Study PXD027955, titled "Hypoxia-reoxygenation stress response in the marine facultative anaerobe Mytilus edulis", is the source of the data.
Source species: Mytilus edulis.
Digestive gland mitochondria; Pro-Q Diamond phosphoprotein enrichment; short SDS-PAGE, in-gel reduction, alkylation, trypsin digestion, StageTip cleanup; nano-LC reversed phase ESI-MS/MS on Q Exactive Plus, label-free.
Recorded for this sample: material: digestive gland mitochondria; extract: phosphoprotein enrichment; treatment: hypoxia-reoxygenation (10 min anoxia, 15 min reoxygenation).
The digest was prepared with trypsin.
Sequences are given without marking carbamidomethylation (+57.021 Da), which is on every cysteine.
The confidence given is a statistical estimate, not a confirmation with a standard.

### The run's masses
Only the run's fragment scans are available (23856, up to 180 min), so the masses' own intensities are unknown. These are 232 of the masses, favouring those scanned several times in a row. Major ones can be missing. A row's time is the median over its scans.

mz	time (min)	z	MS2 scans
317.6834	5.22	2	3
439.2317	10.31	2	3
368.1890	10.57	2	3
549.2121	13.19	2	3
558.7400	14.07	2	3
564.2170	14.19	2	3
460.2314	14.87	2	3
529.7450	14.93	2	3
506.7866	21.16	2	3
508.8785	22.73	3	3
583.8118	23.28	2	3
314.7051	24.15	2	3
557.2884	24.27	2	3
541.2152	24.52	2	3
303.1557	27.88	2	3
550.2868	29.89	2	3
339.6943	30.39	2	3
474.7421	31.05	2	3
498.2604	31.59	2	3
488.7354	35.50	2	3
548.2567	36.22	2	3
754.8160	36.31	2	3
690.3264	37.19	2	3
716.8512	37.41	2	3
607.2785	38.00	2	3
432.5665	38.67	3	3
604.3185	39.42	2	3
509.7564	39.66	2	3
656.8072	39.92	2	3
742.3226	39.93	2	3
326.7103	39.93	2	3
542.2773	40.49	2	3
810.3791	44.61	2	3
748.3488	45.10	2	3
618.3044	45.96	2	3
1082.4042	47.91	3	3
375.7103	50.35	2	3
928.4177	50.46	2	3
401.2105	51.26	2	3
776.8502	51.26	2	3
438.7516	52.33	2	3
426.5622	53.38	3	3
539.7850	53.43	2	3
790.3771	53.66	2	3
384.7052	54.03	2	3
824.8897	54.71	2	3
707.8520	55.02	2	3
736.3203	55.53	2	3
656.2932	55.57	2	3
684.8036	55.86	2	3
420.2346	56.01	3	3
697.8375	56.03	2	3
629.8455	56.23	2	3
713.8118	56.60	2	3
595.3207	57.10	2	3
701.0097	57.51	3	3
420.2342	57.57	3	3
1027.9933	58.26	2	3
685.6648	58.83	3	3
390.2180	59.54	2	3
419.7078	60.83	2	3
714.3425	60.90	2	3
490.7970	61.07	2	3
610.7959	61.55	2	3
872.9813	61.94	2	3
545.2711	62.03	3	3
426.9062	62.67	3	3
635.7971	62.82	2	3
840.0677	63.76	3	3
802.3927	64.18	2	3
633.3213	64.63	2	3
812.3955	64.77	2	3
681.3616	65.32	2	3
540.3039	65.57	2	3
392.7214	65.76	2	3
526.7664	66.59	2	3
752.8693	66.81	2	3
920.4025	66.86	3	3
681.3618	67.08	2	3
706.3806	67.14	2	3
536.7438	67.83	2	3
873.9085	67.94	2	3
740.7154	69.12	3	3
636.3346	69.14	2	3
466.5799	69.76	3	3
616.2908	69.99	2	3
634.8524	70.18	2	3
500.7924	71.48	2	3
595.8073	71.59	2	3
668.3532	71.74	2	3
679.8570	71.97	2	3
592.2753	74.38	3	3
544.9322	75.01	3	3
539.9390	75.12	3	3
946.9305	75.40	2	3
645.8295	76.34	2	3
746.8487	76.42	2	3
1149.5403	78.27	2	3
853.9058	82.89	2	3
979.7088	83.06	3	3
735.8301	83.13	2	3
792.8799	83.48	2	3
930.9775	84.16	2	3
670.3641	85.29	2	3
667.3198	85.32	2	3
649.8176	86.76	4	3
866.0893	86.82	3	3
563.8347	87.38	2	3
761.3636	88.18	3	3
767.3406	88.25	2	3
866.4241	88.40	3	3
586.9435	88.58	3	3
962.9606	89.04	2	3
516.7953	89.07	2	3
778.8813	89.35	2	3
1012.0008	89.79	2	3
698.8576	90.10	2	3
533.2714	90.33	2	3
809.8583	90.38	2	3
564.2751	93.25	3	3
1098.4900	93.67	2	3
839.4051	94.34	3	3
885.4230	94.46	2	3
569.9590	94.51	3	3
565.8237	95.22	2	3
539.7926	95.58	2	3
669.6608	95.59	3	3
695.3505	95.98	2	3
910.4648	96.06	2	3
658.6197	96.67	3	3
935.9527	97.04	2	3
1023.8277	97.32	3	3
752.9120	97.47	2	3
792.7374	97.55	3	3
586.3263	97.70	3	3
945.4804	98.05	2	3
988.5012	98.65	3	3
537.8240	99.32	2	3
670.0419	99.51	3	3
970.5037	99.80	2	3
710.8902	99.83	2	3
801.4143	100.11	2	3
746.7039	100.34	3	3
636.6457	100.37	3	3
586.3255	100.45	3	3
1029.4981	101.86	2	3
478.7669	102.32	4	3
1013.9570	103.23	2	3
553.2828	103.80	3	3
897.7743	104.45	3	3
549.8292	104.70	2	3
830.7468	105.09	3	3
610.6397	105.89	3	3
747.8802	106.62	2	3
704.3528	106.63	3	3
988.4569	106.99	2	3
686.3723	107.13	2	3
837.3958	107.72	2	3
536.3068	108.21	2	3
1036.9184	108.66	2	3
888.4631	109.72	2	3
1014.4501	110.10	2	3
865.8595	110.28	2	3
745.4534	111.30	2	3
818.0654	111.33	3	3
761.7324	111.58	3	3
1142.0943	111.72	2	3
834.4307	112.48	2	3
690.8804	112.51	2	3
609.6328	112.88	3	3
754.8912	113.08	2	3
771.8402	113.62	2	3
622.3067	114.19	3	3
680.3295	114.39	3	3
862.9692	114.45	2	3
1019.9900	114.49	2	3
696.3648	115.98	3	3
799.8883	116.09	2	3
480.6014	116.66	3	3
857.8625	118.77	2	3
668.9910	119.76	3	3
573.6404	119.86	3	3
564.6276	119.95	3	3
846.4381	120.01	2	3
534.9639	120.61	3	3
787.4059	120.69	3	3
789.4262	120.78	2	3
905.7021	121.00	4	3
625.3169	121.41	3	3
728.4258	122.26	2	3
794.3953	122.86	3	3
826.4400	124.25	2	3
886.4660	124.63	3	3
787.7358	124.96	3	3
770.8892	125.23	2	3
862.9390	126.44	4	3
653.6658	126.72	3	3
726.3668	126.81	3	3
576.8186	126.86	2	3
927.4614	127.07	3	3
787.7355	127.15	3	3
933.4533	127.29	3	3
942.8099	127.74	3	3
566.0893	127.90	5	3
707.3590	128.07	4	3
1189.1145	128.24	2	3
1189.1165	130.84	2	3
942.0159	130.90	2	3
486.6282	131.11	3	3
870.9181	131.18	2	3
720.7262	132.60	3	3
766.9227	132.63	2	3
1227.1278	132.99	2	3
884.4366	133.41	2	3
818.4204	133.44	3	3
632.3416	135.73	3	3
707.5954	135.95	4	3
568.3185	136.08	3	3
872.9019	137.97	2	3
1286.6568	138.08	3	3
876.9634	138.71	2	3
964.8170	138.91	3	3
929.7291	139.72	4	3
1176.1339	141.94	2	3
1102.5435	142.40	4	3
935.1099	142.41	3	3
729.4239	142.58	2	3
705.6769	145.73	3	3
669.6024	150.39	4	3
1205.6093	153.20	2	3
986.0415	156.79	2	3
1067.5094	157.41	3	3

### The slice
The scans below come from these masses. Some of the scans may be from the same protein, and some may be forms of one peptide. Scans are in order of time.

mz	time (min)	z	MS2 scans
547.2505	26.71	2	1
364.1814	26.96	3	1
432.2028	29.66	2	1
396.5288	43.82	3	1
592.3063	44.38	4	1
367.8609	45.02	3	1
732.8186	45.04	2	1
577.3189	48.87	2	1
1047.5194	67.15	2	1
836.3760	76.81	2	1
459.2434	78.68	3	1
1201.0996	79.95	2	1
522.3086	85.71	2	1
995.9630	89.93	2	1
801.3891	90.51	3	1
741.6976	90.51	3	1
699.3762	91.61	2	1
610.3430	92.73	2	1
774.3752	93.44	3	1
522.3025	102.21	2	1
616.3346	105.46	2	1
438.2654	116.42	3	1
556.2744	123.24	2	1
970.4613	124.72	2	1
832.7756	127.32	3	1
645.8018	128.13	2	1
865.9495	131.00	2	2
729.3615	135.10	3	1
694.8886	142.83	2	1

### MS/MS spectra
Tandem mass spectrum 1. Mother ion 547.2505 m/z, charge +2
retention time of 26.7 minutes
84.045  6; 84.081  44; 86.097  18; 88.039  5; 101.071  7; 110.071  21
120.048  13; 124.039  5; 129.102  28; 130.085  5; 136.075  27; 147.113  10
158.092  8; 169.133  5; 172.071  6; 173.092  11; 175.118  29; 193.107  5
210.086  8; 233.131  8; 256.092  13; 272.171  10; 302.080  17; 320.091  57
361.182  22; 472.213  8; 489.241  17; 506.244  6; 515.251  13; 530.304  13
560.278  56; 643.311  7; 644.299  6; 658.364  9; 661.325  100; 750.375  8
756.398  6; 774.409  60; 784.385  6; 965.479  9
Annotation: 175.12 is y1+, 361.18 is y3+, 489.24 is y4+, 560.28 is y5+, 661.33 is y6+, 774.41 is y7+, 320.09 is b3+, 158.09 is y1-NH3+, 472.21 is y4-NH3+, 643.31 is y6-H2O+, 644.30 is y6-NH3+, 756.40 is y7-H2O+, 256.09 is b3-CH4SO+, 302.08 is b3-H2O+, 515.25 is parent-CH4SO++, 173.09 is internal TA, 84.05 is immonium E-H2O, 86.10 is immonium L/I, 88.04 is immonium D, 101.07 is immonium Q
Likeliest peptide: GDM(ox)LTAQGER (0.70) / DGM(ox)LTAQGER (0.20)

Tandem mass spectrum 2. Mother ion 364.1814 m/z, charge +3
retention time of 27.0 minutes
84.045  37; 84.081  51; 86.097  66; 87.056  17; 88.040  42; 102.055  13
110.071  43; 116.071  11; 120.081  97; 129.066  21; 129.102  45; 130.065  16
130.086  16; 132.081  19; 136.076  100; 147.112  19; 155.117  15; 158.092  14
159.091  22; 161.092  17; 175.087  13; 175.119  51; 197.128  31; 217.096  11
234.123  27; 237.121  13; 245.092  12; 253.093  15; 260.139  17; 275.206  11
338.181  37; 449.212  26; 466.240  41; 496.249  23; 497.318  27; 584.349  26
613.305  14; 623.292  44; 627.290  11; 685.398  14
Annotation: 147.11 is y1+, 275.21 is y2+, 129.10 is y1-H2O+, 130.09 is y1-NH3+, 260.14 is a2+, 84.05 is immonium E-H2O, 84.08 is immonium K-NH3, 88.04 is immonium D, 102.06 is immonium E, 110.07 is immonium H, 120.08 is immonium F, 159.09 is immonium W
Likeliest peptide: TWFEHDKK (0.90)
Source protein: Anoctamin (MEDL_32755, A0A8S3SME7)

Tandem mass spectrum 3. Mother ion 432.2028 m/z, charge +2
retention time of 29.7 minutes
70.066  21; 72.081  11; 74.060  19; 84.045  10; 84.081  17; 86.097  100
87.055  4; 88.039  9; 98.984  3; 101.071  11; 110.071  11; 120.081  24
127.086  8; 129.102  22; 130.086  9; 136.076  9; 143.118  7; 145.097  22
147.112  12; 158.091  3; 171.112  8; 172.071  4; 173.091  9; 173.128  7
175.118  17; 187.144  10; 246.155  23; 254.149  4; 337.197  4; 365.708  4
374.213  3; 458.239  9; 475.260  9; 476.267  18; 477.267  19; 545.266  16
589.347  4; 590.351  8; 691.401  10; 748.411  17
Annotation: 175.12 is y1+, 246.16 is y2+, 458.24 is y4+, 545.27 is y5+, 172.07 is b2+, 158.09 is y1-NH3+, 87.06 is a1+, 70.07 is immonium P, 88.04 is immonium D, 120.08 is immonium F
Likeliest peptide: NGFSPDAR (0.99)
Source protein: Ubiquinone biosynthesis protein COQ4 homolog, mitochondrial (MEDL_19381, A0A8S3R9T7)

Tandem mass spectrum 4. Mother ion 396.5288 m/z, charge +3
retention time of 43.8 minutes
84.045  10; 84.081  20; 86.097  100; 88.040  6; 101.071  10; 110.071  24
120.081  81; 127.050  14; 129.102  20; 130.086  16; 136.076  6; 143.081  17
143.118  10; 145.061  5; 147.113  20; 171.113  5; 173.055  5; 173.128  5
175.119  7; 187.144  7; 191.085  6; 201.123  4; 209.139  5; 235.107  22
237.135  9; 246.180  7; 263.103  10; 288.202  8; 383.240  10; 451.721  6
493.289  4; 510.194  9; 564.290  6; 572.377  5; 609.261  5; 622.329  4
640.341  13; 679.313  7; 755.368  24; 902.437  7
Annotation: 147.11 is y1+, 246.18 is y2+, 383.24 is y3+, 640.34 is y5+, 755.37 is y6+, 902.44 is y7+, 451.72 is y7++, 171.11 is b2+, 129.10 is y1-H2O+, 130.09 is y1-NH3+, 493.29 is y4-H2O+, 622.33 is y5-H2O+, 143.12 is a2+, 145.06 is internal GD-CO, 173.06 is internal GD, 209.14 is internal HV-CO, 235.11 is internal DF-CO, 237.14 is internal HV, 263.10 is internal DF, 510.19 is internal DEQH, 84.05 is immonium E-H2O, 84.08 is immonium K-NH3, 86.10 is immonium L/I, 88.04 is immonium D, 101.07 is immonium Q, 110.07 is immonium H, 120.08 is immonium F
Likeliest peptide: LGDFDEQHVK (0.99)
Source protein: a variant or close relative of SHSP domain-containing protein (MEDL_17810, A0A8S3R846)

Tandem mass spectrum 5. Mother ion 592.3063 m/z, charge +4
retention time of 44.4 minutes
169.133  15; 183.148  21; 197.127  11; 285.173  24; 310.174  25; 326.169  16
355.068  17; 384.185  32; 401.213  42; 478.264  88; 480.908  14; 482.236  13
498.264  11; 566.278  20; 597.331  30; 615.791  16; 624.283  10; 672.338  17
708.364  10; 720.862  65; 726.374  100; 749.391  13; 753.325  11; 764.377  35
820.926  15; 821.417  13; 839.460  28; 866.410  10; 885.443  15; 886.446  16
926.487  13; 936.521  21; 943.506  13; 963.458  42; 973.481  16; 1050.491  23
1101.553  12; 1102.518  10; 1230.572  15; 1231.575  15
Annotation: 310.17 is y2+, 478.26 is y4+, 749.39 is y6+, 886.45 is y7+, 973.48 is y8+, 1101.55 is y9+, 1230.57 is y10+, 615.79 is y10++, 672.34 is y11++, 720.86 is y12++, 480.91 is y12+++, 764.38 is y13++, 820.93 is y14++, 885.44 is y15++, 401.21 is b4+, 498.26 is b5+, 597.33 is b6+, 726.37 is b7+, 839.46 is b8+, 926.49 is b9+, 384.19 is b4-NH3+, 708.36 is b7-H2O+, 169.13 is internal PV-CO, 197.13 is internal PV, 326.17 is internal PVE, 1231.58 is y10+ 13C
Likeliest peptide: KGSQPVEISPIEQSHRDPAYK (0.99)
Source protein: DNAI2 (MEDL_60548, A0A8S3V3F2)

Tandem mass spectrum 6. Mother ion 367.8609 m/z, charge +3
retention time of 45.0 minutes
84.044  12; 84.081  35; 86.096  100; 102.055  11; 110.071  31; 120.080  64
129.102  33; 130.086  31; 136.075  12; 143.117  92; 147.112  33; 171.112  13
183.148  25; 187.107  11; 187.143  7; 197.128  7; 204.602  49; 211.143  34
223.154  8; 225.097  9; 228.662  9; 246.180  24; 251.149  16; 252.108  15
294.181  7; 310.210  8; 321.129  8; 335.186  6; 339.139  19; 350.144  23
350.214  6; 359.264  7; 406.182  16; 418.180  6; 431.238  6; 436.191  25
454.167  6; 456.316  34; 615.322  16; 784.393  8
Annotation: 147.11 is y1+, 335.19 is y6++, 784.39 is y7+, 171.11 is b2+, 129.10 is y1-H2O+, 130.09 is y1-NH3+, 143.12 is a2+, 225.10 is internal SH, 252.11 is internal HN, 321.13 is internal SHN-H2O, 339.14 is internal SHN, 454.17 is internal DSHN, 84.08 is immonium K-NH3, 86.10 is immonium L/I, 110.07 is immonium H, 120.08 is immonium F
Likeliest peptide: AVFDSHNLAK (0.90)
Source protein: CYB561 (MEDL_63620, A0A8S3V1I4)

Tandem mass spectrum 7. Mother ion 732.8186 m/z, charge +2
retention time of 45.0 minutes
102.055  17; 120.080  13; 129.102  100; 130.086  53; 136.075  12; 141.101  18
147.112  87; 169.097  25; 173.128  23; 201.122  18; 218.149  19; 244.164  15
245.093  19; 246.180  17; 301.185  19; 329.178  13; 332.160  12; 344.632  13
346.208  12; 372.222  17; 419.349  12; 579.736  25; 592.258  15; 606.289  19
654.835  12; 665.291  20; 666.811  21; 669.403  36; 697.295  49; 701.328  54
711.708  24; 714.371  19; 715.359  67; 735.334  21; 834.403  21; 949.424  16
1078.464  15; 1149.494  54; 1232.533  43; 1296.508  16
Annotation: 147.11 is y1+, 218.15 is y2+, 346.21 is y3+, 606.29 is y5+, 735.33 is y6+, 834.40 is y7+, 949.42 is y8+, 1078.46 is y9+, 1149.49 is y10+, 697.30 is y12++, 169.10 is b2+, 129.10 is y1-H2O+, 130.09 is y1-NH3+, 201.12 is y2-NH3+, 329.18 is y3-NH3+, 1232.53 is y11-CH4SO+, 141.10 is a2+, 245.09 is internal PM(ox), 102.06 is immonium E
Likeliest peptide: APM(ox)AEDVEMEQAK (0.99)
Source protein: SHSP domain-containing protein (MEDL_17810, A0A8S3R846)

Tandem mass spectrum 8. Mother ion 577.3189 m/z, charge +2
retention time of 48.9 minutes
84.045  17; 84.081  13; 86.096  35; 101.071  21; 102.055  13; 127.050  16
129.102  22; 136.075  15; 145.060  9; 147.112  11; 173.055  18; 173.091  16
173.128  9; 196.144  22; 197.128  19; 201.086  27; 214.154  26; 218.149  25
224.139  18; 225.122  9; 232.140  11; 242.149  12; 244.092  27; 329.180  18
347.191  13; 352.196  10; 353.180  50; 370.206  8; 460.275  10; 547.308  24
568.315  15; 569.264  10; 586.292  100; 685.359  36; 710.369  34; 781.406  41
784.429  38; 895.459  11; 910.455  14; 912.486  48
Annotation: 232.14 is y2+, 586.29 is y5+, 685.36 is y6+, 784.43 is y7+, 912.49 is y8+, 242.15 is b2+, 370.21 is b3+, 569.26 is y5-NH3+, 895.46 is y8-NH3+, 224.14 is b2-H2O+, 225.12 is b2-NH3+, 352.20 is b3-H2O+, 353.18 is b3-NH3+, 101.07 is a1+, 214.15 is a2+, 568.32 is parent-H2O++, 197.13 is internal VP, 84.05 is immonium E-H2O, 86.10 is immonium L/I, 102.06 is immonium E
Likeliest peptide: QLQVVPQEGR (0.99)
Source protein: SHSP domain-containing protein (MEDL_17810, A0A8S3R846)

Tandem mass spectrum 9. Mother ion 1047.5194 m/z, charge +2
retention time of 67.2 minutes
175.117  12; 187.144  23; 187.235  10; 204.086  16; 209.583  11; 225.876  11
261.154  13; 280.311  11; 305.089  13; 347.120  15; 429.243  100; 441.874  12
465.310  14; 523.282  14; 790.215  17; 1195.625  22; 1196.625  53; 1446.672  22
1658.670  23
Annotation: -
Likeliest peptide: unknown

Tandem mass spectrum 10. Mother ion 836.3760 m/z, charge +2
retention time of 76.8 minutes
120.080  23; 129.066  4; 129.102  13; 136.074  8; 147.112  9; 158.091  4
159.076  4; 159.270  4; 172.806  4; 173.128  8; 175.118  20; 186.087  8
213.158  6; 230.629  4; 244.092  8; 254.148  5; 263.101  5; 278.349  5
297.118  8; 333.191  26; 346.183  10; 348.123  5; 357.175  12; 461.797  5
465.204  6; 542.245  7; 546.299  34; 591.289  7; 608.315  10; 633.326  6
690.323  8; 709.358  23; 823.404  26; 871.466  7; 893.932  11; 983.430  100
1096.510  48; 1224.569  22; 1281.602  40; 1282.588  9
Annotation: 175.12 is y1+, 346.18 is y3+, 546.30 is y5+, 709.36 is y6+, 823.40 is y7+, 983.43 is y8+, 1096.51 is y9+, 1224.57 is y10+, 1281.60 is y11+, 263.10 is b2+, 158.09 is y1-NH3+, 186.09 is internal QG, 244.09 is internal DQ, 120.08 is immonium F, 136.07 is immonium Y
Likeliest peptide: FDQGQICNYSINGR (0.90)
Source protein: NBEA (MEDL_22184, A0A8S3RF46)

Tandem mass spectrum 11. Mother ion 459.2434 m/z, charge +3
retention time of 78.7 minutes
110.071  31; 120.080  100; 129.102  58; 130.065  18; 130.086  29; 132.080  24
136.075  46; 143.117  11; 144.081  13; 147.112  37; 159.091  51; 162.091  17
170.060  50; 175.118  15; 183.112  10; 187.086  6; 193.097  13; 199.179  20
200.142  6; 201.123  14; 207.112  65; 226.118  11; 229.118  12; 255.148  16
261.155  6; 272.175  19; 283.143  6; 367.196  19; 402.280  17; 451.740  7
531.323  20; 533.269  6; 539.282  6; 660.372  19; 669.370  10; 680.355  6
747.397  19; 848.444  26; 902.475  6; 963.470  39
Annotation: 147.11 is y1+, 402.28 is y3+, 531.32 is y4+, 747.40 is y6+, 848.44 is y7+, 963.47 is y8+, 129.10 is y1-H2O+, 130.09 is y1-NH3+, 272.18 is a2+, 159.09 is immonium W
Likeliest peptide: WLLDTSEEVRK (0.99)
Source protein: Probable glycerol kinase (MEDL_18421, A0A8S3R876)

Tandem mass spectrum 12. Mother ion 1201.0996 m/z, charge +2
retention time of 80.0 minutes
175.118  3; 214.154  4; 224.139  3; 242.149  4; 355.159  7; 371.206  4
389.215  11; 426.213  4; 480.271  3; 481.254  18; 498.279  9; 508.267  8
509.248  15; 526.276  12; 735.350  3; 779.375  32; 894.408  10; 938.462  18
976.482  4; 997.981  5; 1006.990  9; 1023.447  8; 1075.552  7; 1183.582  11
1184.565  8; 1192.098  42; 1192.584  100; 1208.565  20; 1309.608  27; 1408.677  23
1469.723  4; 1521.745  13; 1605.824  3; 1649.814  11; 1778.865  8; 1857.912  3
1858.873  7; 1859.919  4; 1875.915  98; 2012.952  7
Annotation: 175.12 is y1+, 779.38 is y7+, 894.41 is y8+, 1023.45 is y9+, 1208.57 is y11+, 1309.61 is y12+, 1408.68 is y13+, 1521.75 is y14+, 1649.81 is y15+, 1778.87 is y16+, 1875.92 is y17+, 938.46 is y17++, 2012.95 is y18+, 1006.99 is y18++, 242.15 is b2+, 389.22 is b3+, 526.28 is b4+, 1857.91 is y17-H2O+, 1858.87 is y17-NH3+, 997.98 is y18-H2O++, 224.14 is b2-H2O+, 371.21 is b3-H2O+, 508.27 is b4-H2O+, 509.25 is b4-NH3+, 735.35 is b6-NH3+, 976.48 is b8-NH3+, 1075.55 is b9-NH3+, 214.15 is a2+, 498.28 is a4+, 1192.10 is parent-H2O++, 1192.58 is parent-NH3++, 355.16 is internal PEQ
Likeliest peptide: QLFHPEQLVTGKEDAANNYAR (0.99)
Source protein: a variant or close relative of Tubulin alpha chain (MEDL_28914, A0A8S3S9R3)

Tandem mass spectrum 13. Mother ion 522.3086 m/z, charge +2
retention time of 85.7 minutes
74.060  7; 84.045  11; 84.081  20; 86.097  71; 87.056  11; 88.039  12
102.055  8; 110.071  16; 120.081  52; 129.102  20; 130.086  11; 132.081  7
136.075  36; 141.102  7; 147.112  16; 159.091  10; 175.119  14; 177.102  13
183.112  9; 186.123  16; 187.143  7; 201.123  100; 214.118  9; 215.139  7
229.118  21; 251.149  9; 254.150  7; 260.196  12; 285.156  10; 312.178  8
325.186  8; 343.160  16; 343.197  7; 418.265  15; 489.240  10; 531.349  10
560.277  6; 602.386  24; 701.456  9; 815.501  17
Annotation: 147.11 is y1+, 260.20 is y2+, 418.27 is y4+, 531.35 is y5+, 602.39 is y6+, 701.46 is y7+, 815.50 is y8+, 229.12 is b2+, 343.16 is b3+, 129.10 is y1-H2O+, 130.09 is y1-NH3+, 88.04 is a1+, 201.12 is a2+, 186.12 is internal NV-CO, 214.12 is internal NV, 285.16 is internal NVA, 343.20 is internal AISA, 84.08 is immonium K-NH3, 86.10 is immonium L/I, 87.06 is immonium N
Likeliest peptide: DINVAISAIK (0.99)
Source protein: a variant or close relative of Tubulin alpha chain (MEDL_28914, A0A8S3S9R3)

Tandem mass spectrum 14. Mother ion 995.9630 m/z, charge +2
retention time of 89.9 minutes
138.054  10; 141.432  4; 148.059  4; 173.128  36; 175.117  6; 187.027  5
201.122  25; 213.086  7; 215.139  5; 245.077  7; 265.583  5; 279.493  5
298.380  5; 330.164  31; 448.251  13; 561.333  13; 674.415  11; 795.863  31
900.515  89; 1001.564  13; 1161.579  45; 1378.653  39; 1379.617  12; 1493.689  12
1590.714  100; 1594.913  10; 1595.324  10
Annotation: 175.12 is y1+, 448.25 is y4+, 561.33 is y5+, 674.42 is y6+, 900.52 is y8+, 1001.56 is y9+, 1161.58 is y10+, 1378.65 is y12+, 1493.69 is y13+, 1590.71 is y14+, 795.86 is y14++, 201.12 is b2+, 330.16 is b3+, 173.13 is a2+, 213.09 is internal PD
Likeliest peptide: SLEAPDGCCTPEIISVSR (0.99)
Source protein: NBEA (MEDL_22184, A0A8S3RF46)

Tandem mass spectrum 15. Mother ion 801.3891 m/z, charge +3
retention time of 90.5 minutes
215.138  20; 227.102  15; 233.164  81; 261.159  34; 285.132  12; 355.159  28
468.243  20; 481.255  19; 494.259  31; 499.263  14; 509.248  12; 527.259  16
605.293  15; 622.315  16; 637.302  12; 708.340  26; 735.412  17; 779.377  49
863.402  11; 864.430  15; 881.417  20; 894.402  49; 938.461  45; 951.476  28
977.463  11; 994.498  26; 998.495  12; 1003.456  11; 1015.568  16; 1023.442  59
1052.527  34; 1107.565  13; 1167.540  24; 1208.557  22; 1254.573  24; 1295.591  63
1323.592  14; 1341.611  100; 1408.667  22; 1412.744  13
Annotation: 637.30 is y5+, 708.34 is y6+, 779.38 is y7+, 894.40 is y8+, 1023.44 is y9+, 1208.56 is y11+, 1295.59 is y12+, 1408.67 is y13+, 938.46 is y17++, 527.26 is b4+, 881.42 is b7+, 994.50 is b8+, 1107.57 is b9+, 509.25 is b4-H2O+, 863.40 is b7-H2O+, 977.46 is b8-NH3+, 215.14 is a2+, 499.26 is a4+, 227.10 is internal PE, 233.16 is internal LF-CO, 261.16 is internal LF, 285.13 is internal FH, 355.16 is internal PEQ, 468.24 is internal PEQL
Likeliest peptide: ELFHPEQLISGKEDAANNYAR (0.90)
Source protein: a variant or close relative of Tubulin alpha chain (MEDL_28914, A0A8S3S9R3)

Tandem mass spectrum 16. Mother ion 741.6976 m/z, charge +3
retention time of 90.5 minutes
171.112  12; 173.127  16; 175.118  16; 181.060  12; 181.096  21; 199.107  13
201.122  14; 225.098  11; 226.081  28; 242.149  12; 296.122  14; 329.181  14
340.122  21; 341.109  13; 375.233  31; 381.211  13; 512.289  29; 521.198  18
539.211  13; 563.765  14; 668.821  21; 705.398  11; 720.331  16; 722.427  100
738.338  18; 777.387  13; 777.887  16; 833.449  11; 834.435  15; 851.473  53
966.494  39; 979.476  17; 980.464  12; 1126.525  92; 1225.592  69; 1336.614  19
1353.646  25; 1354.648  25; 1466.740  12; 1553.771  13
Annotation: 175.12 is y1+, 375.23 is y3+, 512.29 is y4+, 722.43 is y6+, 851.47 is y7+, 966.49 is y8+, 1126.53 is y9+, 563.77 is y9++, 1225.59 is y10+, 1353.65 is y11+, 1466.74 is y12+, 1553.77 is y13+, 777.39 is y13++, 705.40 is y6-NH3+, 834.44 is y7-NH3+, 1336.61 is y11-NH3+, 668.82 is y11-NH3++, 225.10 is b2-H2O+, 226.08 is b2-NH3+, 340.12 is b3-H2O+, 341.11 is b3-NH3+, 539.21 is b5-NH3+, 738.34 is b7-H2O+, 979.48 is b9-H2O+, 980.46 is b9-NH3+, 171.11 is internal PT-CO, 173.13 is internal LS-CO, 181.10 is internal PT-H2O, 199.11 is internal PT, 201.12 is internal LS, 242.15 is internal LQ, 329.18 is internal SLQ, 777.89 is y13++ 13C, 1354.65 is y11+ 13C
Likeliest peptide: QNDPTLSLQVCDEPLHSIR with an M+1 precursor (0.99)
Source protein: DNAI2 (MEDL_60548, A0A8S3V3F2)

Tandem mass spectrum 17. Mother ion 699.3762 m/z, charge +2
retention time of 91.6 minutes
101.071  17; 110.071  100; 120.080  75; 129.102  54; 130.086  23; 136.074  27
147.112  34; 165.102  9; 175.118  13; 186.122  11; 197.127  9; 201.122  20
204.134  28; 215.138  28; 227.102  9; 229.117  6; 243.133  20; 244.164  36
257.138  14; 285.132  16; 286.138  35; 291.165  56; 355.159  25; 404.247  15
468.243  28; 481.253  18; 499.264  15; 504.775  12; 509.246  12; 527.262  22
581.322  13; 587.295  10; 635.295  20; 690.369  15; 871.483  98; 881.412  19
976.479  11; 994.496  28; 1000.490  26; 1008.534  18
Relative to scan 15, this peptide measures about 1004.41 Da lighter. The peaks in common include scan 15's b4+, b7+ and b8+.
Annotation: 147.11 is y1+, 204.13 is y2+, 291.17 is y3+, 404.25 is y4+, 871.48 is y8+, 1008.53 is y9+, 504.78 is y9++, 243.13 is b2+, 527.26 is b4+, 881.41 is b7+, 994.50 is b8+, 129.10 is y1-H2O+, 130.09 is y1-NH3+, 186.12 is y2-H2O+, 509.25 is b4-H2O+, 976.48 is b8-H2O+, 215.14 is a2+, 499.26 is a4+, 690.37 is parent-H2O++, 201.12 is internal IS, 227.10 is internal PE, 257.14 is internal FH-CO, 285.13 is internal FH, 355.16 is internal PEQ, 468.24 is internal PEQL, 581.32 is internal PEQLI, 101.07 is immonium Q, 110.07 is immonium H, 120.08 is immonium F
Likeliest peptide: ELFHPEQLISGK (0.99)
Source protein: a variant or close relative of Tubulin alpha chain (MEDL_28914, A0A8S3S9R3)

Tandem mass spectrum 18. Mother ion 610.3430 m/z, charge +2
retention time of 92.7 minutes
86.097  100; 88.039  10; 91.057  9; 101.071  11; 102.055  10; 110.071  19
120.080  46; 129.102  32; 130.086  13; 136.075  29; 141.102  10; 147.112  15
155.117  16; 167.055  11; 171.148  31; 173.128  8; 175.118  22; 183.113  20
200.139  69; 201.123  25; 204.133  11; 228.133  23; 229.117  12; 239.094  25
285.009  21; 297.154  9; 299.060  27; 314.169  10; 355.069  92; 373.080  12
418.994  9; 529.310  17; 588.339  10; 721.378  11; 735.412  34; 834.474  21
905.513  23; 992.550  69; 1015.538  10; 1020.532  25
Annotation: 175.12 is y1+, 588.34 is y5+, 735.41 is y6+, 834.47 is y7+, 905.51 is y8+, 992.55 is y9+, 228.13 is b2+, 297.15 is b3-H2O+, 200.14 is a2+, 173.13 is internal IS-CO, 183.11 is internal IS-H2O, 201.12 is internal IS, 86.10 is immonium L/I, 120.08 is immonium F
Likeliest peptide: NISAVFLNVSR (0.99)
Source protein: GTP-binding protein 6 (MEDL_26414, A0A8S3S661)

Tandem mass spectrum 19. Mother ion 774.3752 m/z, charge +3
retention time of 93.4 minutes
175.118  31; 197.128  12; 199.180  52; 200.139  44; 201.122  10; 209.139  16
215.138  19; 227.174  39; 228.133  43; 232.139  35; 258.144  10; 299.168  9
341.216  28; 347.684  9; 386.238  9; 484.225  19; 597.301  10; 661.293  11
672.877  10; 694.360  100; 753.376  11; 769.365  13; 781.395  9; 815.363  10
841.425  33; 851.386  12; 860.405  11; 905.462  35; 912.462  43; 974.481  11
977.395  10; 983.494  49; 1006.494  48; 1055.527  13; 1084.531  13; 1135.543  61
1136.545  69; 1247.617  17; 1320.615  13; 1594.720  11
Annotation: 175.12 is y1+, 232.14 is y2+, 484.23 is y4+, 597.30 is y5+, 694.36 is y6+, 347.68 is y6++, 841.43 is y7+, 912.46 is y8+, 983.49 is y9+, 1247.62 is y11+, 860.41 is y16++
Likeliest peptide: IGVSNMVNN(deam)GSYTAAFPLHDGR (0.55) / IGVSNMVNNGSYTAAFPLHDGR with an M+1 precursor (0.20) / IGVSNMVN(deam)NGSYTAAFPLHDGR (0.15)
Source protein: Anoctamin (MEDL_32755, A0A8S3SME7)

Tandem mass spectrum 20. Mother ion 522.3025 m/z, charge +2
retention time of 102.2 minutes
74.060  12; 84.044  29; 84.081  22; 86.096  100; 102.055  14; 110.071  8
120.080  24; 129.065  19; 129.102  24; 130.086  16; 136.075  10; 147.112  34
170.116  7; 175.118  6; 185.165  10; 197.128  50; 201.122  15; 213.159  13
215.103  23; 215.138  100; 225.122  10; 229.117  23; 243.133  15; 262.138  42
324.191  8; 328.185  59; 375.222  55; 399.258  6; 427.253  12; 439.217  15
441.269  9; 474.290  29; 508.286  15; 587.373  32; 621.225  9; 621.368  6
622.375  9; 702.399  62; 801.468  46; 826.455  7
Annotation: 147.11 is y1+, 262.14 is y2+, 375.22 is y3+, 474.29 is y4+, 587.37 is y5+, 702.40 is y6+, 801.47 is y7+, 243.13 is b2+, 129.10 is y1-H2O+, 130.09 is y1-NH3+, 225.12 is b2-H2O+, 324.19 is b3-H2O+, 439.22 is b4-H2O+, 102.06 is a1+, 215.14 is a2+, 185.17 is internal IV-CO, 201.12 is internal DL-CO, 213.16 is internal IV, 215.10 is internal VD, 229.12 is internal DL, 328.19 is internal IVD, 427.25 is internal VDLV, 441.27 is internal IVDL, 84.04 is immonium E-H2O, 84.08 is immonium K-NH3, 86.10 is immonium L/I
Likeliest peptide: EIVDLVLDK (0.99)
Source protein: a variant or close relative of Tubulin alpha chain (MEDL_28914, A0A8S3S9R3)

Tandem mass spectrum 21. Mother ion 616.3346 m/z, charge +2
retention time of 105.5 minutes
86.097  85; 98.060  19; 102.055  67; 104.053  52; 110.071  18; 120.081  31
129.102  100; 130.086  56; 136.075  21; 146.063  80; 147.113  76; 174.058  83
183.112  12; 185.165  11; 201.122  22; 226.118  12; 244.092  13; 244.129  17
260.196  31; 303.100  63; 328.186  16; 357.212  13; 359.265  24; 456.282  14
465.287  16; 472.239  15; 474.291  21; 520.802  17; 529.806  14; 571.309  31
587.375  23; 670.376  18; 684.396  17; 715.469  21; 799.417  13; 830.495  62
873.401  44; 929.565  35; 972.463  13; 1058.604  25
Annotation: 147.11 is y1+, 260.20 is y2+, 359.27 is y3+, 474.29 is y4+, 587.38 is y5+, 715.47 is y6+, 830.50 is y7+, 929.57 is y8+, 465.29 is y8++, 1058.60 is y9+, 529.81 is y9++, 174.06 is b1+, 303.10 is b2+, 873.40 is b7+, 972.46 is b8+, 129.10 is y1-H2O+, 130.09 is y1-NH3+, 456.28 is y4-H2O+, 520.80 is y9-H2O++, 146.06 is a1+, 244.13 is internal DK, 328.19 is internal LDV, 357.21 is internal DKL, 472.24 is internal EVDK, 86.10 is immonium L/I, 102.06 is immonium E, 104.05 is immonium M
Likeliest peptide: (ac)-MEVDKLDVLK (0.99)
Source protein: Uncharacterized protein (MEDL_9307, A0A8S3QBP9)

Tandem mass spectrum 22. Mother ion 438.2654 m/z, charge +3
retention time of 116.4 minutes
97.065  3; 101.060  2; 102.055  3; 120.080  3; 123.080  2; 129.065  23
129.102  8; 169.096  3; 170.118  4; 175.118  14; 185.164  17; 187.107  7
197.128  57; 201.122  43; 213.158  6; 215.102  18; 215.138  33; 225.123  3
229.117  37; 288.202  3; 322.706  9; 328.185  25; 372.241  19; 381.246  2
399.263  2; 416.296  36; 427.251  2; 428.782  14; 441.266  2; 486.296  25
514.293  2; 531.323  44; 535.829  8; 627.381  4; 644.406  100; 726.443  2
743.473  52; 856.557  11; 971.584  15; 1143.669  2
Against scan 20, this peptide measures about 269.18 Da heavier. Shifted by that mass: that scan's y1+ to 416.30 (y3+ here), y2+ to 531.32 (y4+ here), y3+ to 644.41 (y5+ here), y4+ to 743.47 (y6+ here), y5+ to 856.56 (y7+ here).
Annotation: 175.12 is y1+, 288.20 is y2+, 416.30 is y3+, 531.32 is y4+, 644.41 is y5+, 322.71 is y5++, 743.47 is y6+, 372.24 is y6++, 856.56 is y7+, 428.78 is y7++, 971.58 is y8+, 486.30 is y8++, 535.83 is y9++, 514.29 is y4-NH3+, 627.38 is y5-NH3+, 726.44 is y6-NH3+, 225.12 is b2-H2O+, 102.06 is a1+, 215.14 is a2+, 185.16 is internal IV-CO, 187.11 is internal VD-CO, 201.12 is internal DL-CO, 213.16 is internal IV, 215.10 is internal VD, 229.12 is internal DL, 328.19 is internal IVD, 427.25 is internal VDLV, 441.27 is internal IVDL
Likeliest peptide: EIVDLVLDKIR (0.99)
Source protein: a variant or close relative of Tubulin alpha chain (MEDL_28914, A0A8S3S9R3)

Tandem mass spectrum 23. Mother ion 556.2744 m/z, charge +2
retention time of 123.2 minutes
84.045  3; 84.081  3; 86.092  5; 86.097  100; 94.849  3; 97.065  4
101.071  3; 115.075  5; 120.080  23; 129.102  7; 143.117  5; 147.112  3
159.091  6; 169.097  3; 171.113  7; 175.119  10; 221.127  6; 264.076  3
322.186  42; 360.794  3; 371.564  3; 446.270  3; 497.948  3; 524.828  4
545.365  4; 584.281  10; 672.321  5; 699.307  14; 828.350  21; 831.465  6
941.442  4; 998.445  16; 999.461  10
Annotation: 175.12 is y1+, 322.19 is y2+, 584.28 is y4+, 699.31 is y5+, 828.35 is y6+, 941.44 is y7+, 171.11 is b2+, 143.12 is a2+, 84.05 is immonium E-H2O, 86.10 is immonium L/I, 120.08 is immonium F
Likeliest peptide: LGLEDFDFR (0.99)
Source protein: PAN2 (MEDL_35182, A0A8S3SNS5)

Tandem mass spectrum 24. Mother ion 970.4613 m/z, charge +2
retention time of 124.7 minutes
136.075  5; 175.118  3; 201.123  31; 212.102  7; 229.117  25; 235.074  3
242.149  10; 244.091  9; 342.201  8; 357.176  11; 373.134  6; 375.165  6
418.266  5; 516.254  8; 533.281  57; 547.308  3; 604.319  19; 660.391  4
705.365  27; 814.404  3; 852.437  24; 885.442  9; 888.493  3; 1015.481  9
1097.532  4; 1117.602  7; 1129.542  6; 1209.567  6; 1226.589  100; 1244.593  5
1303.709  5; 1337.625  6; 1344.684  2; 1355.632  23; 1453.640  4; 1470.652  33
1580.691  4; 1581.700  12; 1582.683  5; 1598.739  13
Annotation: 175.12 is y1+, 533.28 is y4+, 604.32 is y5+, 705.37 is y6+, 852.44 is y7+, 1129.54 is y9+, 1226.59 is y10+, 1355.63 is y11+, 1470.65 is y12+, 229.12 is b2+, 342.20 is b3+, 516.25 is y4-NH3+, 1209.57 is y10-NH3+, 1337.63 is y11-H2O+, 1453.64 is y12-NH3+, 1581.70 is y13-NH3+, 201.12 is a2+, 212.10 is internal PN, 242.15 is internal IQ, 244.09 is internal QD, 357.18 is internal IQD, 373.13 is internal QDE, 375.17 is internal PNY, 136.08 is immonium Y
Likeliest peptide: DIIQDEPNYFTAPFNR (0.99)
Source protein: Anoctamin (MEDL_32755, A0A8S3SME7)

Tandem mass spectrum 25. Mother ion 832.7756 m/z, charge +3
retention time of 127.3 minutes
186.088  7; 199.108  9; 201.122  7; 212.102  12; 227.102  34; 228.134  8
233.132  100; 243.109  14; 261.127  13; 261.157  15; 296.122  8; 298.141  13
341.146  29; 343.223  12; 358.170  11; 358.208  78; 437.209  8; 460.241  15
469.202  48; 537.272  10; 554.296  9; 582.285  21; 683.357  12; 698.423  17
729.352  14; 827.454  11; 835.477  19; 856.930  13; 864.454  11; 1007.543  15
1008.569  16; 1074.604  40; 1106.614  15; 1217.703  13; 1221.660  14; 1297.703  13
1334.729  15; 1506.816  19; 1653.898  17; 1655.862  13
Annotation: 261.16 is y2+, 358.21 is y3+, 698.42 is y7+, 835.48 is y8+, 1106.61 is y11+, 1221.66 is y12+, 1334.73 is y13+, 1506.82 is y15+, 1653.90 is y16+, 827.45 is y16++, 261.13 is b2+, 233.13 is a2+, 199.11 is internal PE-CO, 201.12 is internal VT, 212.10 is internal PN, 227.10 is internal PE, 228.13 is internal GGL, 243.11 is internal NQ, 341.15 is internal PEN, 469.20 is internal PENQ, 582.29 is internal PENQL, 729.35 is internal PENQLF
Likeliest peptide: M(ox)LPENQLFATLDVTAHGGLLPNK with an M+1 precursor (0.85)
Source protein: GTP-binding protein 6 (MEDL_26414, A0A8S3S661)

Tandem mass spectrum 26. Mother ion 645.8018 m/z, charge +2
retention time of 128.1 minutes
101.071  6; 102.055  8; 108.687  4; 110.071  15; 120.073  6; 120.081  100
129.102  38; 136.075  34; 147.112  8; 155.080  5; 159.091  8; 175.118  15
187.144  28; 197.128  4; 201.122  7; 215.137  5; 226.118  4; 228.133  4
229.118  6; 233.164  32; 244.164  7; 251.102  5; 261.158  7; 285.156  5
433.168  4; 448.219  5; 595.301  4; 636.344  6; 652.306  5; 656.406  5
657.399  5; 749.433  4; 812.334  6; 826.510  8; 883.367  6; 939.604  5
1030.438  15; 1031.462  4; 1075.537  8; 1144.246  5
Annotation: 147.11 is y1+, 448.22 is y3+, 652.31 is y5+, 812.33 is y6+, 883.37 is y7+, 1030.44 is y8+, 261.16 is b2+, 129.10 is y1-H2O+, 233.16 is a2+, 120.08 is immonium F, 159.09 is immonium W
Likeliest peptide: FLFACGFWDK (0.99)
Source protein: NBEA (MEDL_22184, A0A8S3RF46)

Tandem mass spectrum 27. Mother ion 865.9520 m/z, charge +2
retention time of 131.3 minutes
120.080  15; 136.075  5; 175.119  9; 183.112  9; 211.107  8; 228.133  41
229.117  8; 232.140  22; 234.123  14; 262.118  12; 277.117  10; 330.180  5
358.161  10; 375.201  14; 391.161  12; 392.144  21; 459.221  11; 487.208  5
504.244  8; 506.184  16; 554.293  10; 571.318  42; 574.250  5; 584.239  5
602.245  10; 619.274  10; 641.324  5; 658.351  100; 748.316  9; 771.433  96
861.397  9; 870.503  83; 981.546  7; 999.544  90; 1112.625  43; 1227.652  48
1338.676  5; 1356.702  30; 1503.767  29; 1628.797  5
Annotation: 175.12 is y1+, 232.14 is y2+, 571.32 is y5+, 658.35 is y6+, 771.43 is y7+, 870.50 is y8+, 999.54 is y9+, 1112.63 is y10+, 1227.65 is y11+, 1356.70 is y12+, 1503.77 is y13+, 228.13 is b2+, 375.20 is b3+, 504.24 is b4+, 619.27 is b5+, 861.40 is b7+, 554.29 is y5-NH3+, 641.32 is y6-NH3+, 1338.68 is y12-H2O+, 211.11 is b2-NH3+, 602.25 is b5-NH3+, 229.12 is internal DL, 234.12 is internal NF-CO, 262.12 is internal NF, 277.12 is internal FE, 358.16 is internal EDL, 391.16 is internal NFE, 392.14 is internal FED, 506.18 is internal NFED, 120.08 is immonium F
Likeliest peptide: INFEDLEVISPIEGR (0.99)
Source protein: SLC25A12_13 (MEDL_17597, A0A8S3R2V2)

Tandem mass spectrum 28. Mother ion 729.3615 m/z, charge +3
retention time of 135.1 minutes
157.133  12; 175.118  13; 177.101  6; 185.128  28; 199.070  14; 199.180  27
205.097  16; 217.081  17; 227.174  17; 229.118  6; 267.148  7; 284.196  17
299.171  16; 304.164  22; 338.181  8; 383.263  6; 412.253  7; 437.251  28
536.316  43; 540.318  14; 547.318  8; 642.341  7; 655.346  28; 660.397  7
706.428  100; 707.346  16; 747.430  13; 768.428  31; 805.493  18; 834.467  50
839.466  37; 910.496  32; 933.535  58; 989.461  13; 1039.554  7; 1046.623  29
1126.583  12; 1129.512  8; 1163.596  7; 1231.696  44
Annotation: 540.32 is y4+, 655.35 is y5+, 768.43 is y6+, 839.47 is y7+, 910.50 is y8+, 1039.55 is y9+, 1126.58 is y10+, 707.35 is y13++, 185.13 is b2+, 284.20 is b3+, 383.26 is b4+, 989.46 is b10+, 1129.51 is b12-H2O+, 157.13 is a2+
Likeliest peptide: IAVVAM(ox)DGSEASEAALDFFVK (0.99)
Source protein: UspA domain-containing protein (MEDL_44976, A0A8S3TFG0)

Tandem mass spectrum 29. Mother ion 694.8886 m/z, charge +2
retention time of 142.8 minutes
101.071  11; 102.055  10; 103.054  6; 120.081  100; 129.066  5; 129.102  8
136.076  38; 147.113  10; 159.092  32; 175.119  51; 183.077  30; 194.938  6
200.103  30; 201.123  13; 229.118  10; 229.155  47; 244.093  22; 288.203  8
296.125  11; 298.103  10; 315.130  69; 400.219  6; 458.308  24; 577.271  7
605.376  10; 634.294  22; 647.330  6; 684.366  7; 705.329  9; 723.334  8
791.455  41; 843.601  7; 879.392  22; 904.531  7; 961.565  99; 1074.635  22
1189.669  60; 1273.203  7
Annotation: 175.12 is y1+, 288.20 is y2+, 458.31 is y4+, 605.38 is y5+, 791.46 is y6+, 904.53 is y7+, 961.57 is y8+, 1074.64 is y9+, 1189.67 is y10+, 200.10 is b2+, 315.13 is b3+, 183.08 is b2-NH3+, 298.10 is b3-NH3+, 201.12 is internal DI-CO, 229.12 is internal DI, 244.09 is internal QD, 101.07 is immonium Q, 120.08 is immonium F, 159.09 is immonium W
Likeliest peptide: AQDIGIWFGILR (0.99)
Source protein: Anoctamin (MEDL_32755, A0A8S3SME7)

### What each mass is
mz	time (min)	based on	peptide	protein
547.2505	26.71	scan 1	GDM(ox)LTAQGER (uncertain)	-
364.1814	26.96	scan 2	TWFEHDKK	Anoctamin (A0A8S3SME7)
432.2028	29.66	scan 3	NGFSPDAR	Ubiquinone biosynthesis protein COQ4 homolog, mitochondrial (A0A8S3R9T7)
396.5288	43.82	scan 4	LGDFDEQHVK	a variant or close relative of SHSP domain-containing protein (A0A8S3R846)
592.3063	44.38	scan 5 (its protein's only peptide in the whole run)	KGSQPVEISPIEQSHRDPAYK	DNAI2 (A0A8S3V3F2) (rests on one peptide)
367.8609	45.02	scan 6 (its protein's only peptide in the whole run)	AVFDSHNLAK	CYB561 (A0A8S3V1I4) (rests on one peptide)
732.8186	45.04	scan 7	APM(ox)AEDVEMEQAK	SHSP domain-containing protein (A0A8S3R846)
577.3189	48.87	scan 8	QLQVVPQEGR	SHSP domain-containing protein (A0A8S3R846)
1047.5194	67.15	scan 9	not assigned	-
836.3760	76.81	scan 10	FDQGQICNYSINGR	NBEA (A0A8S3RF46)
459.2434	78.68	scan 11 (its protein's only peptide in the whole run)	WLLDTSEEVRK	Probable glycerol kinase (A0A8S3R876) (rests on one peptide)
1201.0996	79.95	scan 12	QLFHPEQLVTGKEDAANNYAR	a variant or close relative of Tubulin alpha chain (A0A8S3S9R3)
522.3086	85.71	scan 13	DINVAISAIK	a variant or close relative of Tubulin alpha chain (A0A8S3S9R3)
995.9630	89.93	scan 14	SLEAPDGCCTPEIISVSR	NBEA (A0A8S3RF46)
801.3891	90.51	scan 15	ELFHPEQLISGKEDAANNYAR	a variant or close relative of Tubulin alpha chain (A0A8S3S9R3)
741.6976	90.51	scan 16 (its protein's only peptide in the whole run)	QNDPTLSLQVCDEPLHSIR with an M+1 precursor	DNAI2 (A0A8S3V3F2) (rests on one peptide)
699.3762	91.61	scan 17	ELFHPEQLISGK	a variant or close relative of Tubulin alpha chain (A0A8S3S9R3)
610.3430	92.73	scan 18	NISAVFLNVSR	GTP-binding protein 6 (A0A8S3S661)
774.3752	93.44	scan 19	IGVSNMVNN(deam)GSYTAAFPLHDGR (uncertain)	Anoctamin (A0A8S3SME7)
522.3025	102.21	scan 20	EIVDLVLDK	a variant or close relative of Tubulin alpha chain (A0A8S3S9R3)
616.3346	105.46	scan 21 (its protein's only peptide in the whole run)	(ac)-MEVDKLDVLK	Uncharacterized protein (A0A8S3QBP9) (rests on one peptide)
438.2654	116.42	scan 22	EIVDLVLDKIR	a variant or close relative of Tubulin alpha chain (A0A8S3S9R3)
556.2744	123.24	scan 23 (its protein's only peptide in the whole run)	LGLEDFDFR	PAN2 (A0A8S3SNS5) (rests on one peptide)
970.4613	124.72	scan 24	DIIQDEPNYFTAPFNR	Anoctamin (A0A8S3SME7)
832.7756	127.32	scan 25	M(ox)LPENQLFATLDVTAHGGLLPNK with an M+1 precursor	GTP-binding protein 6 (A0A8S3S661)
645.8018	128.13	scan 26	FLFACGFWDK	NBEA (A0A8S3RF46)
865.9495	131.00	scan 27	INFEDLEVISPIEGR	SLC25A12_13 (A0A8S3R2V2)
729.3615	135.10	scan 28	IAVVAM(ox)DGSEASEAALDFFVK	UspA domain-containing protein (A0A8S3TFG0)
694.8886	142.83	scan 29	AQDIGIWFGILR	Anoctamin (A0A8S3SME7)

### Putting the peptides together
- Scans 2, 19, 24 and 29: 4 peptides of Anoctamin (MEDL_32755, A0A8S3SME7). These scans cover residues 237-252, 283-290, 295-316 and 722-733 of its 892 residues.
- Scans 4, 7 and 8: 3 peptides of SHSP domain-containing protein (MEDL_17810, A0A8S3R846) or of its close relatives.
- Scans 5 and 16: 2 peptides of DNAI2 (MEDL_60548, A0A8S3V3F2). These scans cover residues 226-246 and 419-437 of its 641 residues.
- Scans 10, 14 and 26: 3 peptides of NBEA (MEDL_22184, A0A8S3RF46). These scans cover residues 460-469, 585-602 and 610-623 of its 715 residues.
- Scans 12, 13, 15, 17, 20 and 22: 6 peptides of Tubulin alpha chain (MEDL_28914, A0A8S3S9R3) or of its close relatives.
- Scans 18 and 25: 2 peptides of GTP-binding protein 6 (MEDL_26414, A0A8S3S661). These scans cover residues 265-275 and 419-441 of its 621 residues.